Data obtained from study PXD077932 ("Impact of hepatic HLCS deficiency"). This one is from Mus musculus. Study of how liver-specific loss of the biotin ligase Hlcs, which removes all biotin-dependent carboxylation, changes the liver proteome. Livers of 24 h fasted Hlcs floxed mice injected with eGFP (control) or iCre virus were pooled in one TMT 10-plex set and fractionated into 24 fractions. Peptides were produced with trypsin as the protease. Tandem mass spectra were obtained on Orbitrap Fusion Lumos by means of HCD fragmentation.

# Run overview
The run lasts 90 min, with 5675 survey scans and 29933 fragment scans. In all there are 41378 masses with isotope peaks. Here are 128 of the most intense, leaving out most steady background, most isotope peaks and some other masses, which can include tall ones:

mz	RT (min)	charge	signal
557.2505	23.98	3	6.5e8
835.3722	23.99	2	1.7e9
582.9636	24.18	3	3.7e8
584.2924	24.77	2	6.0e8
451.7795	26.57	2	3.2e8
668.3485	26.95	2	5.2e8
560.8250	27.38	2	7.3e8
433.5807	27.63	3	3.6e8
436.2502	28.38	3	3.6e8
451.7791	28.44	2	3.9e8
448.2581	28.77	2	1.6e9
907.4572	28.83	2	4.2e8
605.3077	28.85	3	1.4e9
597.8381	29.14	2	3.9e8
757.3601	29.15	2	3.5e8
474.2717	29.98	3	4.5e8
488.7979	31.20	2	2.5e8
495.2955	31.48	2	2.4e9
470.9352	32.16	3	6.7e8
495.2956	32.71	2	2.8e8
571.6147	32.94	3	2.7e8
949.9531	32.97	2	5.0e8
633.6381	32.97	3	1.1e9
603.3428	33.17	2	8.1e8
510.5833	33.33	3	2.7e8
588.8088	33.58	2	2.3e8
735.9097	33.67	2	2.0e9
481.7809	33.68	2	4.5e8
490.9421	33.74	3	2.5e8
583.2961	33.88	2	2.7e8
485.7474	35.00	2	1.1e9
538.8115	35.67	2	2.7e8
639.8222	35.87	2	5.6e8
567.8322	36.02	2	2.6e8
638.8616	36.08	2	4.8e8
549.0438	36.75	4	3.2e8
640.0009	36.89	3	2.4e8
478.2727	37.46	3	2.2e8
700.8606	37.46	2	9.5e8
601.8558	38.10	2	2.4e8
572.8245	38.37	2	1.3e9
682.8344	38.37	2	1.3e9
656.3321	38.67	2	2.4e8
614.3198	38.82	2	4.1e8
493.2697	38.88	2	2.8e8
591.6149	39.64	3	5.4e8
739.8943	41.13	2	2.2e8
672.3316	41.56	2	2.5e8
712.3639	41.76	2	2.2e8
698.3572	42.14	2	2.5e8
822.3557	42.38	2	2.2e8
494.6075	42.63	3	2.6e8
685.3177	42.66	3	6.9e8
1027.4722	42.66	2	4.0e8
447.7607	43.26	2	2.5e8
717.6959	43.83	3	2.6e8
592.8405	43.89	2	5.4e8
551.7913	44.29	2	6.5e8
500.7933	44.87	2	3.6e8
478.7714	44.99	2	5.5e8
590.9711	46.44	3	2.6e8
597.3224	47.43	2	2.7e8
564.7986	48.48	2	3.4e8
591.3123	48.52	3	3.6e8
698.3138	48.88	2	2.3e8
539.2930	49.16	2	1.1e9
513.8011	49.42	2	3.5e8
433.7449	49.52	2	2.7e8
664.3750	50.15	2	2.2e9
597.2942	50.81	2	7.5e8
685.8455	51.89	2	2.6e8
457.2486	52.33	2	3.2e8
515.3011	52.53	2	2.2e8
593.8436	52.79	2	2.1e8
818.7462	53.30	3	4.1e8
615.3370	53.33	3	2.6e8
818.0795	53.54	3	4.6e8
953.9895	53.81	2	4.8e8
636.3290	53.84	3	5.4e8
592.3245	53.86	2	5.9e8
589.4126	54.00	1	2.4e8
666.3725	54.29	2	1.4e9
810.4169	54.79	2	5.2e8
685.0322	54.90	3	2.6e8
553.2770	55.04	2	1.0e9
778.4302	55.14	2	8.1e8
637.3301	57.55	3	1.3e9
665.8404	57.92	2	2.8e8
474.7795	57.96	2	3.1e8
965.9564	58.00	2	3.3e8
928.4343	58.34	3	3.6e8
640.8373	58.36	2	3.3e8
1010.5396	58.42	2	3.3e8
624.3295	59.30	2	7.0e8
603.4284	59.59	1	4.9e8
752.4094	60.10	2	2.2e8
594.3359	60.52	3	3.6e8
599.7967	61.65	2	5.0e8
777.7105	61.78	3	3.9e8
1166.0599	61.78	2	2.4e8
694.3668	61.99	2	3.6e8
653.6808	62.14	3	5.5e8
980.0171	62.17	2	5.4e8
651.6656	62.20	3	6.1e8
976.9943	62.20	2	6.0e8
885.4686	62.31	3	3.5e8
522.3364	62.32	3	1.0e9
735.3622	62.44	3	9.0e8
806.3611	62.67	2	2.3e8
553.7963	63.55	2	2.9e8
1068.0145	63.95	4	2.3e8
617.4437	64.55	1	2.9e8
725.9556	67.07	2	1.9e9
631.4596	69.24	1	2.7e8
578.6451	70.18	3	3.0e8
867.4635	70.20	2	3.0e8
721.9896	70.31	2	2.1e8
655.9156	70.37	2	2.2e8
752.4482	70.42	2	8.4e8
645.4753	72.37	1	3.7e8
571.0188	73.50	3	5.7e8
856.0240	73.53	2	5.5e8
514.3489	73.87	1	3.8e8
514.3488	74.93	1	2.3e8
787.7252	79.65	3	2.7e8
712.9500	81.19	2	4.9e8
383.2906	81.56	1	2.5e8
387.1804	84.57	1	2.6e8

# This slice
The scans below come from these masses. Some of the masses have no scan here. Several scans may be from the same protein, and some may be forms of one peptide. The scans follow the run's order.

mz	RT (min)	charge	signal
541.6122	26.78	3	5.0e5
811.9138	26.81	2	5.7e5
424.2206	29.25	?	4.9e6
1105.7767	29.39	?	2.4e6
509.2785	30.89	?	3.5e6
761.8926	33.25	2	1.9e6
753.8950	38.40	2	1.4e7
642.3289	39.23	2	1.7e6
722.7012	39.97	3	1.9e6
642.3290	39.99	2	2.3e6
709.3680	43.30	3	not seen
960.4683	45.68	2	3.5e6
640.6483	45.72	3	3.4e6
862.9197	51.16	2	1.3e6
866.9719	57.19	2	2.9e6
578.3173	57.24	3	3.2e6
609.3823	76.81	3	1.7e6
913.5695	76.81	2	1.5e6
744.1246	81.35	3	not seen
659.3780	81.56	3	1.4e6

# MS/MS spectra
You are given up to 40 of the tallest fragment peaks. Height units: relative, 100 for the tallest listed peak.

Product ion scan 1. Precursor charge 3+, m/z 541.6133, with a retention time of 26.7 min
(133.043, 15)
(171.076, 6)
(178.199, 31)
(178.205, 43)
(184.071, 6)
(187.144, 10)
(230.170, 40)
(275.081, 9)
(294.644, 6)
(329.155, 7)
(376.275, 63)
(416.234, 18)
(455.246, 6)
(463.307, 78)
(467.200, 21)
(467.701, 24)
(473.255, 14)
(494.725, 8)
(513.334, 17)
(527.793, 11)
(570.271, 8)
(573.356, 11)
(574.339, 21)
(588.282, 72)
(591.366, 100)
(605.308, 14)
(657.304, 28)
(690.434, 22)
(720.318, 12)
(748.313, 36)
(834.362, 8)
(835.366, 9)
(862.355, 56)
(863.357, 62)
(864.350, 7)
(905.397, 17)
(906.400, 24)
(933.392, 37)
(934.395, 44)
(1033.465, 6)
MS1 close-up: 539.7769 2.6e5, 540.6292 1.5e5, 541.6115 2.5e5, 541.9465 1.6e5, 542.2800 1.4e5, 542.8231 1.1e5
Peptide: (tmt)-GEGDC(cam)NAVQSK(tmt) - 99%
Assignments:
- imm. C(cam), 133.043
- tag ion, 230.170
- internal-C(cam)N, 275.081
- y1, 376.275
- b2, 416.234
- b3-H2O, 455.246
- y2, 463.307
- b3, 473.255
- b4-H2O, 570.271
- y3-H2O, 573.356
- y3-NH3, 574.339
- b4, 588.282
- y3, 591.366
- y4, 690.434
- a5, 720.318
- b5, 748.313
- a6, 834.362
- b6, 862.355
- a7, 905.397
- b7, 933.392
- b7 isotope, 934.395

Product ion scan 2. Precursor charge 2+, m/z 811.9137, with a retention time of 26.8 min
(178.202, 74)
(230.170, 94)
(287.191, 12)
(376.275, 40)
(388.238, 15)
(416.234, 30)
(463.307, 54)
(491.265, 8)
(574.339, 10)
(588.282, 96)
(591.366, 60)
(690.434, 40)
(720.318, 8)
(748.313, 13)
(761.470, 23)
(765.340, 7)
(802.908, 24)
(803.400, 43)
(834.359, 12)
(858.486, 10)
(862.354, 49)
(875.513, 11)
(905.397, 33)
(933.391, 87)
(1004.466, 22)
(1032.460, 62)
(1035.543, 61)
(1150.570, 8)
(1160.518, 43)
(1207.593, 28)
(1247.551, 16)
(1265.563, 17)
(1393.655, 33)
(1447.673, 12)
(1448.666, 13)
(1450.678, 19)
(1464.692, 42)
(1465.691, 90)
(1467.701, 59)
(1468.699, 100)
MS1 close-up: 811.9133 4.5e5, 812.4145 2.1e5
Same neutral mass as scan 1, at another charge and at about the same time. Recurring here: that scan's b4, b5, b6, b7, y1, y2, y3 and y4.
Peptide: (tmt)-GEGDC(cam)NAVQSK(tmt) - 99%
Assignments:
- tag ion, 230.170
- b1, 287.191
- y1, 376.275
- a2, 388.238
- b2, 416.234
- y2, 463.307
- y3-NH3, 574.339
- b4, 588.282
- y3, 591.366
- y4, 690.434
- a5, 720.318
- b5, 748.313
- y5, 761.470
- p-H2O++, 802.908
- p-NH3++, 803.400
- a6, 834.359
- y6-NH3, 858.486
- b6, 862.354
- y6, 875.513
- a7, 905.397
- b7, 933.391
- a8, 1004.466
- b8, 1032.460
- y7, 1035.543
- y8, 1150.570
- b9, 1160.518
- y9, 1207.593
- b10, 1247.551

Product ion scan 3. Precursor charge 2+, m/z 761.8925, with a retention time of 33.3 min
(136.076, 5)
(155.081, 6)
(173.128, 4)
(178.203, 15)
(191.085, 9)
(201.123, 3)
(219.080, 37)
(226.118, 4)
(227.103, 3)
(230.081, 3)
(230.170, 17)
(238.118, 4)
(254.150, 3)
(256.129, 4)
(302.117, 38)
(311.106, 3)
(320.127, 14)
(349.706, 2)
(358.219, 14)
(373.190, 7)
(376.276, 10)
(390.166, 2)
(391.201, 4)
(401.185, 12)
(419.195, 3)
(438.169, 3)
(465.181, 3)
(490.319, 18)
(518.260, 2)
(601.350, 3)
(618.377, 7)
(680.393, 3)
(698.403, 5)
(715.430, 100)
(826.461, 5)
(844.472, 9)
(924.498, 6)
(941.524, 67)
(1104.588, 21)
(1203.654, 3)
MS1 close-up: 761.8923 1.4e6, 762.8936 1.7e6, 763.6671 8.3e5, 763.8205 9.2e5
Peptide: M(ox)ATVYPEPQNK(tmt) - 99%
Assignments:
- imm. Y, 136.076
- b2-CH4SO, 155.081
- internal-TV-CO, 173.128
- a2, 191.085
- internal-TV, 201.123
- b2, 219.080
- internal-PQ, 226.118
- internal-PE, 227.103
- tag ion, 230.170
- b3-CH4SO, 256.129
- b3-H2O, 302.117
- b3, 320.127
- y1, 376.276
- internal-YPE, 390.166
- a4, 391.201
- b4-H2O, 401.185
- b4, 419.195
- y2, 490.319
- b5-CH4SO, 518.260
- y3-NH3, 601.350
- y3, 618.377
- y4-NH3, 698.403
- y4, 715.430
- y5-H2O, 826.461
- y5, 844.472
- y6-NH3, 924.498
- y6, 941.524
- y7, 1104.588
- y8, 1203.654

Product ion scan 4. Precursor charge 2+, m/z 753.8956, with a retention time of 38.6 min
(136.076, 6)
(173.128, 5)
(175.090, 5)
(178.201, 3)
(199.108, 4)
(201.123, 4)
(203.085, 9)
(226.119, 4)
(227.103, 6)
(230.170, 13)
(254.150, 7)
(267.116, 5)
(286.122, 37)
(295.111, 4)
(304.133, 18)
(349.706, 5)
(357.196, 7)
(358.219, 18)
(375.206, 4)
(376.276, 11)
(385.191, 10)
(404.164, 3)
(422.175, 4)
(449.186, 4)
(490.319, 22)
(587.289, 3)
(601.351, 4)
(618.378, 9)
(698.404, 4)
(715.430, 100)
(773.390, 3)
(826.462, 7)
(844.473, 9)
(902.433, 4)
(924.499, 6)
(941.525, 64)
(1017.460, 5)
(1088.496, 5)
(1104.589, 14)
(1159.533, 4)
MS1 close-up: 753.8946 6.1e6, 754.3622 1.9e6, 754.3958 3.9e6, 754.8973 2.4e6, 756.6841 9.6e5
Compared with scan 3, the neutral mass is about 15.99 Da lighter. Shared peaks include that scan's y1, y2, y3, y4, y5, y6 and y7. Moved by the same mass: that scan's b2 to 203.085, b3 to 304.133.
Peptide: MATVYPEPQNK(tmt) - 99%
Assignments:
- imm. Y, 136.076
- internal-TV-CO, 173.128
- a2, 175.090
- internal-PE-CO, 199.108
- internal-TV, 201.123
- b2, 203.085
- internal-PQ, 226.119
- internal-PE, 227.103
- tag ion, 230.170
- b3-H2O, 286.122
- b3, 304.133
- y1, 376.276
- b4-H2O, 385.191
- y2, 490.319
- y3-NH3, 601.351
- y3, 618.378
- y4-NH3, 698.404
- y4, 715.430
- y5-H2O, 826.462
- y5, 844.473
- y6-NH3, 924.499
- y6, 941.525
- y7, 1104.589

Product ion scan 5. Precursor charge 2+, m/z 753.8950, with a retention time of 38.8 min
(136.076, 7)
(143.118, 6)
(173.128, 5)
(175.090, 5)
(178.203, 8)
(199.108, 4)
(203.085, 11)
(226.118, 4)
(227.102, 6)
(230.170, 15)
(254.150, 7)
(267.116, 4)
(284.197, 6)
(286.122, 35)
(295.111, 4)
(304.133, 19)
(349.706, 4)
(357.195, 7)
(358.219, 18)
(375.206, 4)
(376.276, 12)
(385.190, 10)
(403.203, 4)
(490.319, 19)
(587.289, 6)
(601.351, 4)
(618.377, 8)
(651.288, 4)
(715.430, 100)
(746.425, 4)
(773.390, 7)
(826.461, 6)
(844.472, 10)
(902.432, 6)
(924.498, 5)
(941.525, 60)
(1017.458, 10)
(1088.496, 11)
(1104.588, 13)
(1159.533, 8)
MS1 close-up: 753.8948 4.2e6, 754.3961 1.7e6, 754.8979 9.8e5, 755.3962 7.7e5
The same precursor as scan 4 and at about the same time. The peaks in common include that scan's b3, y1, y2, y3, y4, y5, y6 and y7.
Peptide: MATVYPEPQNK(tmt) - 99%
Assignments:
- imm. Y, 136.076
- a2, 175.090
- internal-PE-CO, 199.108
- b2, 203.085
- internal-PQ, 226.118
- internal-PE, 227.102
- tag ion, 230.170
- b3-H2O, 286.122
- b3, 304.133
- a4, 375.206
- y1, 376.276
- b4-H2O, 385.190
- b4, 403.203
- y2, 490.319
- y3-NH3, 601.351
- y3, 618.377
- y4, 715.430
- y5-H2O, 826.461
- y5, 844.472
- y6-NH3, 924.498
- y6, 941.525
- y7, 1104.588

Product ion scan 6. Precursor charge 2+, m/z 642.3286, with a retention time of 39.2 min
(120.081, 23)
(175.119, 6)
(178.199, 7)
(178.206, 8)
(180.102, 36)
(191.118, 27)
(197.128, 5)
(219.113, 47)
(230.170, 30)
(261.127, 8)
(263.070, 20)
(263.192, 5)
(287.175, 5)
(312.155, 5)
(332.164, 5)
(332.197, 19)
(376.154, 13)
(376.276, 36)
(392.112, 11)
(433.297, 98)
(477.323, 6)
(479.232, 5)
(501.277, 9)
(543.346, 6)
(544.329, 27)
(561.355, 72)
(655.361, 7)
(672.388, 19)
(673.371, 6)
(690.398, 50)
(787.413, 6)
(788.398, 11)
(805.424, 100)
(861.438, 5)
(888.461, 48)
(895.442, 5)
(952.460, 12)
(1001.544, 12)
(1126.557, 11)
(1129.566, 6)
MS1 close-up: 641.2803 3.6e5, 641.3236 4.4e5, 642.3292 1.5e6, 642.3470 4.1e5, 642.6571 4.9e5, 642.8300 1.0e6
Peptide: FALM(ox)DEQGK(tmt) - 99%
Assignments:
- imm. F, 120.081
- a2, 191.118
- b2, 219.113
- tag ion, 230.170
- internal-LM(ox), 261.127
- internal-M(ox)D, 263.070
- internal-ALM(ox), 332.164
- b3, 332.197
- internal-LM(ox)D, 376.154
- y1, 376.276
- internal-M(ox)DE, 392.112
- y2, 433.297
- b4, 479.232
- y3-H2O, 543.346
- y3-NH3, 544.329
- y3, 561.355
- y4-H2O, 672.388
- y4-NH3, 673.371
- y4, 690.398
- y5-H2O, 787.413
- y5-NH3, 788.398
- y5, 805.424
- y6-CH4SO, 888.461
- y6, 952.460
- y7-CH4SO, 1001.544

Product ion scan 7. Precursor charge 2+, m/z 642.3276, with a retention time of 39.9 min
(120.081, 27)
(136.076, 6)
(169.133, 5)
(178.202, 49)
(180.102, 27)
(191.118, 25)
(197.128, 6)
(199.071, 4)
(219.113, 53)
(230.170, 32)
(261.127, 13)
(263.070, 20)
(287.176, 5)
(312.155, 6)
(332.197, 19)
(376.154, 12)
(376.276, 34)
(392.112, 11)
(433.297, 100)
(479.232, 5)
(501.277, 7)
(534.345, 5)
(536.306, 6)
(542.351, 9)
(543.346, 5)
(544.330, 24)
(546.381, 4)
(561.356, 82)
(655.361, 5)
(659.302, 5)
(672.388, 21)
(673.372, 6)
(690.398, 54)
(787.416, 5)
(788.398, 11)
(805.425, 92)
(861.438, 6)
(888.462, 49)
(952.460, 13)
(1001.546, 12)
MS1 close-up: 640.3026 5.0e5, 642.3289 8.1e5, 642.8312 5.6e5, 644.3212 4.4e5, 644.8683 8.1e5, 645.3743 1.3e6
The same precursor as scan 6. Shared peaks include scan 6's b3, b4, y1, y2, y3, y4, y5 and y6.
Peptide: FALM(ox)DEQGK(tmt) - 99%
Assignments:
- imm. F, 120.081
- a2, 191.118
- b2, 219.113
- tag ion, 230.170
- internal-LM(ox), 261.127
- internal-M(ox)D, 263.070
- b3, 332.197
- internal-LM(ox)D, 376.154
- y1, 376.276
- internal-M(ox)DE, 392.112
- y2, 433.297
- b4, 479.232
- y3-H2O, 543.346
- y3-NH3, 544.330
- y3, 561.356
- b6-CH4SO, 659.302
- y4-H2O, 672.388
- y4-NH3, 673.372
- y4, 690.398
- y5-H2O, 787.416
- y5-NH3, 788.398
- y5, 805.425
- y6-CH4SO, 888.462
- y6, 952.460
- y7-CH4SO, 1001.546

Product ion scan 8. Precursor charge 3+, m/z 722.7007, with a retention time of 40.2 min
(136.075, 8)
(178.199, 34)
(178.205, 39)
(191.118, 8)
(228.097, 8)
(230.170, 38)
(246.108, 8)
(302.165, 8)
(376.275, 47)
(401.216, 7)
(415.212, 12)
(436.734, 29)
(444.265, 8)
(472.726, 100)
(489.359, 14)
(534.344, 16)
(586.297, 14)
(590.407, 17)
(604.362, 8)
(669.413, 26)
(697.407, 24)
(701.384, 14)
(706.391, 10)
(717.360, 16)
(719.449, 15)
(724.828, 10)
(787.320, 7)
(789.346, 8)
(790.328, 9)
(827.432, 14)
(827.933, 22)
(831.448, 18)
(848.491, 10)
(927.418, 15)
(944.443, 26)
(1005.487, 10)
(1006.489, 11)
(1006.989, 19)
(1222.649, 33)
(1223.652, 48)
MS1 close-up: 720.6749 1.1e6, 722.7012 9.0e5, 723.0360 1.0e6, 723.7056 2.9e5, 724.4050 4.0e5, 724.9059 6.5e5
Peptide: (tmt)-GC(cam)RPEDPNYEETIK(tmt) - 99%
Assignments:
- imm. Y, 136.075
- tag ion, 230.170
- b3++, 302.165
- y1, 376.275
- b5++, 415.212
- b6++, 472.726
- y2, 489.359
- b3-NH3, 586.297
- y3, 590.407
- y4, 719.449
- y5, 848.491
- b6-NH3, 927.418
- b6, 944.443
- y8, 1222.649
- y8 isotope, 1223.652

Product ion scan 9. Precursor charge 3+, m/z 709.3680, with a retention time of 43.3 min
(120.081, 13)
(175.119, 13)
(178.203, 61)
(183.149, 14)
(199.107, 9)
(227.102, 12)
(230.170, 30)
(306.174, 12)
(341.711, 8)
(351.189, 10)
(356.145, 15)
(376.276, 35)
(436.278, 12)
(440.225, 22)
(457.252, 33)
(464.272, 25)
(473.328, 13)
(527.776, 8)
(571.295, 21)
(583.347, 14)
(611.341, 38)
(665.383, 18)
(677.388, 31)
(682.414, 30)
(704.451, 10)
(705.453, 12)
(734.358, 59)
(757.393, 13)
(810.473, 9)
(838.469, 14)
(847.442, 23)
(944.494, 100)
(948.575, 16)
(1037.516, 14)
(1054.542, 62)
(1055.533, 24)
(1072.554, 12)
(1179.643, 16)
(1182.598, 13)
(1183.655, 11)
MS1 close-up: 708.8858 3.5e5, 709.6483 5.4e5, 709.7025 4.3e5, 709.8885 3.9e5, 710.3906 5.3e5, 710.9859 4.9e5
Peptide: RGHIFVQTDQPIYNPGQR - 99%
Assignments:
- imm. F, 120.081
- y1, 175.119
- b5++, 306.174
- b3, 351.189
- a4, 436.278
- y4-NH3, 440.225
- y4, 457.252
- b4, 464.272
- b9++, 527.776
- y5, 571.295
- a5, 583.347
- b5, 611.341
- y6, 734.358
- a7, 810.473
- b7, 838.469
- y7, 847.442
- y8, 944.494
- b9-NH3, 1037.516
- b9, 1054.542
- y9-NH3, 1055.533
- y9, 1072.554
- b10, 1182.598

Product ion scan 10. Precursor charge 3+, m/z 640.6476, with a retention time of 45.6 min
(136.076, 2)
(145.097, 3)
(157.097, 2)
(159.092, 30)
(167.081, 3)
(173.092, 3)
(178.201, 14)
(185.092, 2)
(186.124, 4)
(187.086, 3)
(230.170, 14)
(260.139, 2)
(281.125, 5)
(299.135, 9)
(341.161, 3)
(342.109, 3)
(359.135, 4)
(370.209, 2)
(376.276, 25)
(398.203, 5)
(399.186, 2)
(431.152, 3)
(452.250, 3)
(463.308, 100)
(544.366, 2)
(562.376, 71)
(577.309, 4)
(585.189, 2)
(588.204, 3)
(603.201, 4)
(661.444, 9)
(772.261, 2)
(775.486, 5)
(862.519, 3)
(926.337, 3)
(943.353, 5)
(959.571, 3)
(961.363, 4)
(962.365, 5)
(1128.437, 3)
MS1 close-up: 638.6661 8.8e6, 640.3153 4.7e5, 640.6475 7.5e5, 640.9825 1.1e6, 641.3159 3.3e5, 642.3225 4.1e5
Peptide: ATWGDGGDNSPSNVVSK(tmt) - 99%
Assignments:
- a2, 145.097
- internal-SP-CO, 157.097
- imm. W, 159.092
- internal-SP-H2O, 167.081
- b2, 173.092
- internal-SP, 185.092
- tag ion, 230.170
- internal-NSP-H2O, 281.125
- internal-NSP, 299.135
- b3-H2O, 341.161
- internal-WGD, 359.135
- y1, 376.276
- internal-PSNV, 398.203
- y2, 463.308
- y3-H2O, 544.366
- y3, 562.376
- y4, 661.444
- y5, 775.486
- y6, 862.519
- b10-H2O, 943.353
- y7, 959.571
- b10, 961.363
- b10 isotope, 962.365

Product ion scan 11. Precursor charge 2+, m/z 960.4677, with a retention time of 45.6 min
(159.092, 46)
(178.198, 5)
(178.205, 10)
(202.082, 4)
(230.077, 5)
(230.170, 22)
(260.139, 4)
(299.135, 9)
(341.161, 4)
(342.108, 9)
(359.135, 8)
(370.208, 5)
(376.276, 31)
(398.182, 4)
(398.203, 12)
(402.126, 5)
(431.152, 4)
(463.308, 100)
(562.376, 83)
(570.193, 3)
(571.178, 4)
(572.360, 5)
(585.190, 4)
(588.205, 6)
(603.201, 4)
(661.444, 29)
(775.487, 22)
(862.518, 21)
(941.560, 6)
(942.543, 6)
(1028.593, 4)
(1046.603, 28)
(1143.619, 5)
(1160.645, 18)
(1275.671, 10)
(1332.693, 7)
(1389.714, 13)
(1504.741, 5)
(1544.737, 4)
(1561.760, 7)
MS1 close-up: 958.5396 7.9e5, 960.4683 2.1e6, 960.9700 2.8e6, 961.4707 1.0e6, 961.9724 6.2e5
The same neutral mass as scan 10, in a different charge state and at about the same time. Shared peaks include scan 10's y1, y2, y3, y4, y5 and y6.
Peptide: ATWGDGGDNSPSNVVSK(tmt) - 99%
Assignments:
- imm. W, 159.092
- internal-NS, 202.082
- internal-DN, 230.077
- tag ion, 230.170
- internal-NSP, 299.135
- b3-H2O, 341.161
- internal-WGD, 359.135
- y1, 376.276
- b4-H2O, 398.182
- internal-PSNV, 398.203
- y2, 463.308
- y3, 562.376
- y4, 661.444
- y5, 775.487
- y6, 862.518
- y7-H2O, 941.560
- y7-NH3, 942.543
- y8-H2O, 1028.593
- y8, 1046.603
- y9-NH3, 1143.619
- y9, 1160.645
- y10, 1275.671
- y11, 1332.693
- y12, 1389.714
- y13, 1504.741
- y14-NH3, 1544.737
- y14, 1561.760

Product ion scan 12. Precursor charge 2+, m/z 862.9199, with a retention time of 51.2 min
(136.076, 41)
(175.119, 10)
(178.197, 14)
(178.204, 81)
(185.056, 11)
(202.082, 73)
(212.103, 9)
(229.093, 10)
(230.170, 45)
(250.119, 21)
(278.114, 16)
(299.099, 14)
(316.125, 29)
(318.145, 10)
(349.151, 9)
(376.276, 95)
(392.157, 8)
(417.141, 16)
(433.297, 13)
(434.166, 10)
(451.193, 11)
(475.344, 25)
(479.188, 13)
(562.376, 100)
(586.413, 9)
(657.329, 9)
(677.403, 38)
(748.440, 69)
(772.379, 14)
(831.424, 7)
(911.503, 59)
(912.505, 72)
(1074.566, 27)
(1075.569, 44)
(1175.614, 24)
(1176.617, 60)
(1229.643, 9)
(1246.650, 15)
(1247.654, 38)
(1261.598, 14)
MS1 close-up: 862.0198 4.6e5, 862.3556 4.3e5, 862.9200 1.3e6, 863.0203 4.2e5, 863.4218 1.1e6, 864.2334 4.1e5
Peptide: SNNYATYYADSVK(tmt) - 99%
Assignments:
- imm. Y, 136.076
- b2-NH3, 185.056
- b2, 202.082
- internal-NN, 229.093
- tag ion, 230.170
- internal-NY-CO, 250.119
- internal-NY, 278.114
- b3-NH3, 299.099
- b3, 316.125
- internal-NYA, 349.151
- y1, 376.276
- internal-NNY, 392.157
- a4, 451.193
- y2, 475.344
- b4, 479.188
- y3, 562.376
- y4, 677.403
- y5, 748.440
- y6, 911.503
- y7, 1074.566
- y8, 1175.614
- y9, 1246.650

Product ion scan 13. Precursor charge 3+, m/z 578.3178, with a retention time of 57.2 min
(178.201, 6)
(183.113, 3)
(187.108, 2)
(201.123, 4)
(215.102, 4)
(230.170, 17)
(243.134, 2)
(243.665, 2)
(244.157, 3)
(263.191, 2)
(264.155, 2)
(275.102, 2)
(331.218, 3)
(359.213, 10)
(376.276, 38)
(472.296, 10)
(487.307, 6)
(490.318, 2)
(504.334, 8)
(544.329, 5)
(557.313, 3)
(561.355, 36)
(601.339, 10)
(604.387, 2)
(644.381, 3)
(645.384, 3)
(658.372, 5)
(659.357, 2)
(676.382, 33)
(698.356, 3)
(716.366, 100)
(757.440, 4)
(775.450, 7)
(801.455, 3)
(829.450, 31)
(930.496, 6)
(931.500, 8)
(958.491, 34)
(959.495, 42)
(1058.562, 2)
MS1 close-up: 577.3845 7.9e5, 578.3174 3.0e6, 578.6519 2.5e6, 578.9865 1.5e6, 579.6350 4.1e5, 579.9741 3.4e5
Peptide: (tmt)-ELEDLEVDGQK(tmt) - 99%
Assignments:
- internal-VD-CO, 187.108
- internal-VD, 215.102
- tag ion, 230.170
- internal-LE, 243.134
- y2-NH3++, 244.157
- a1, 331.218
- b1, 359.213
- y1, 376.276
- b2, 472.296
- y2-NH3, 487.307
- y2, 504.334
- y3-NH3, 544.329
- y3, 561.355
- b3, 601.339
- y4-H2O, 658.372
- y4-NH3, 659.357
- y4, 676.382
- b4-H2O, 698.356
- b4, 716.366
- y5-H2O, 757.440
- y5, 775.450
- a5, 801.455
- b5, 829.450
- a6, 930.496
- b6, 958.491

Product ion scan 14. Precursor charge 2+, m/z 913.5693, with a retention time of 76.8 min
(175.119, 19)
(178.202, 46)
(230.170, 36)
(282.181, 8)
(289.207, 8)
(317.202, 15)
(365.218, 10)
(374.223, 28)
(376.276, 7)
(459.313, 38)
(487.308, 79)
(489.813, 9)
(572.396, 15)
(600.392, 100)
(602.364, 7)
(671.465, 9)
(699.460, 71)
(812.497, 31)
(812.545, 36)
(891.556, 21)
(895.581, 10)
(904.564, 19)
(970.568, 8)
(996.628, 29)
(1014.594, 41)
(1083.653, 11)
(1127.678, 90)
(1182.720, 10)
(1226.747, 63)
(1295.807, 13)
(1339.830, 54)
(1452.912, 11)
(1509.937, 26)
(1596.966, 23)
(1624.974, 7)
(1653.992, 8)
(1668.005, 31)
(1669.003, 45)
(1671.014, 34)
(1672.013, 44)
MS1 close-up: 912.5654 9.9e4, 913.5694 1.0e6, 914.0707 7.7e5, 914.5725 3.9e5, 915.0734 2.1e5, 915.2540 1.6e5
Peptide: (tmt)-SGLLVLTTPLATLAAR - 99%
Assignments:
- y1, 175.119
- tag ion, 230.170
- internal-PLA, 282.181
- a1, 289.207
- b1, 317.202
- b2, 374.223
- a3, 459.313
- b3, 487.308
- a4, 572.396
- b4, 600.392
- y6, 602.364
- a5, 671.465
- b5, 699.460
- y8, 812.497
- b6, 812.545
- b7-H2O, 895.581
- p-H2O++, 904.564
- b8-H2O, 996.628
- y10, 1014.594
- y11, 1127.678
- y12, 1226.747
- b11, 1295.807
- y13, 1339.830
- y14, 1452.912
- b13, 1509.937

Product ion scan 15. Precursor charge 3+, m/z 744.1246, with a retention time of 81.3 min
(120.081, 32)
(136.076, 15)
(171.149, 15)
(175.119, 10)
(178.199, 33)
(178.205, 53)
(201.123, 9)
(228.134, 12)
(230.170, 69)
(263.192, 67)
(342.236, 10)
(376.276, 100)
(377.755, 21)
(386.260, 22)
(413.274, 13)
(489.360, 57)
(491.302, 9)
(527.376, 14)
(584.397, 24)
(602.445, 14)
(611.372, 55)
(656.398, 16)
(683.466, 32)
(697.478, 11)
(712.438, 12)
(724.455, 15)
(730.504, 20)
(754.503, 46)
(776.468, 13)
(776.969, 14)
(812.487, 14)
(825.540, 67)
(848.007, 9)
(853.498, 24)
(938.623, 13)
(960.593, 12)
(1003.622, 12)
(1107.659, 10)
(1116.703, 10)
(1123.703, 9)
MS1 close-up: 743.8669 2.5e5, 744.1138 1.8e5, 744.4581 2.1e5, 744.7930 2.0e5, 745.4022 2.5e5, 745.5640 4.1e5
Peptide: (tmt)-ALIGVAAIGGAFTEQILK(tmt) - 99%
Assignments:
- imm. F, 120.081
- internal-GVA, 228.134
- tag ion, 230.170
- y1, 376.276
- y2, 489.360
- b3, 527.376
- b4, 584.397
- y3, 602.445
- b5, 683.466
- y4, 730.504
- b6, 754.503
- b7, 825.540
- b8, 938.623
- y6, 960.593
- y7, 1107.659
- b11, 1123.703

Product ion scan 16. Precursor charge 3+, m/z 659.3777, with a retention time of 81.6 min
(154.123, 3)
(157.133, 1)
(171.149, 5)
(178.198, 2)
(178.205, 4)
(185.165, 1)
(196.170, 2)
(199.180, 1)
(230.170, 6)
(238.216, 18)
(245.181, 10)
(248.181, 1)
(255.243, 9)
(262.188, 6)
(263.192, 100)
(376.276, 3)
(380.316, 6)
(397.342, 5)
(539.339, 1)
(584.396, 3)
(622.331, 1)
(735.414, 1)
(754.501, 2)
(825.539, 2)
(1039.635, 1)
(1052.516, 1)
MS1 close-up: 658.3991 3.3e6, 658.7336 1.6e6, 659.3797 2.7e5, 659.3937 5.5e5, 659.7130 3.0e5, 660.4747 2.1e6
Peptide: (tmt)-ALVALGAVDMALYAVGGR - 90%
Assignments:
- tag ion, 230.170
- b4, 584.396
- y6, 622.331
- y7, 735.414
- b6, 754.501
- b7, 825.539
- b9, 1039.635
- y10, 1052.516

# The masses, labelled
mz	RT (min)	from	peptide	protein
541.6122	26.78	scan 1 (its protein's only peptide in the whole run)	(tmt)-GEGDC(cam)NAVQSK(tmt)	Tyw1 (rests on one peptide)
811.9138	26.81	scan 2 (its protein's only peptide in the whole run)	(tmt)-GEGDC(cam)NAVQSK(tmt)	Tyw1 (rests on one peptide)
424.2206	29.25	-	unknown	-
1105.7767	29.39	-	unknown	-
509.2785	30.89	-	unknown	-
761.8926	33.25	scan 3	M(ox)ATVYPEPQNK(tmt)	Me1
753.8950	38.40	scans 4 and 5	MATVYPEPQNK(tmt)	Me1
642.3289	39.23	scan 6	FALM(ox)DEQGK(tmt)	C4b (or a close relative)
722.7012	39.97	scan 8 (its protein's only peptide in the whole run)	(tmt)-GC(cam)RPEDPNYEETIK(tmt)	Traf6 (rests on one peptide)
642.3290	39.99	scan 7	FALM(ox)DEQGK(tmt)	C4b (or a close relative)
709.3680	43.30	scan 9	RGHIFVQTDQPIYNPGQR	C4b (or a close relative)
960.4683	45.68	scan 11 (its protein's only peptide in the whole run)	ATWGDGGDNSPSNVVSK(tmt)	Snap23 (rests on one peptide)
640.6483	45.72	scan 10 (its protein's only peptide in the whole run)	ATWGDGGDNSPSNVVSK(tmt)	Snap23 (rests on one peptide)
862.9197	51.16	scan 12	SNNYATYYADSVK(tmt)	Ighv10-1
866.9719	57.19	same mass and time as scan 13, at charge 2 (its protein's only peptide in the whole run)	(tmt)-ELEDLEVDGQK(tmt)	Nsun2 (rests on one peptide)
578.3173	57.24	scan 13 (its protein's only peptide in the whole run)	(tmt)-ELEDLEVDGQK(tmt)	Nsun2 (rests on one peptide)
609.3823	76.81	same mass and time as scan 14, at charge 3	(tmt)-SGLLVLTTPLATLAAR	Coasy
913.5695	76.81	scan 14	(tmt)-SGLLVLTTPLATLAAR	Coasy
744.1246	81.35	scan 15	(tmt)-ALIGVAAIGGAFTEQILK(tmt)	Me1
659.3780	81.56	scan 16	(tmt)-ALVALGAVDMALYAVGGR	C4b

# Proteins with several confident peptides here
- Scans 3, 4, 5 and 15: 2 peptides of NADP-dependent malic enzyme (Me1, P06801). These scans cover residues 375-392 and 526-536 of its 572 residues.
- Scans 6, 7, 9 and 16: 3 peptides of Complement C4-B (C4b, P01029). These scans cover residues 136-153, 282-290 and 595-612 of its 1738 residues. 2 of the peptides could also come from a close relative.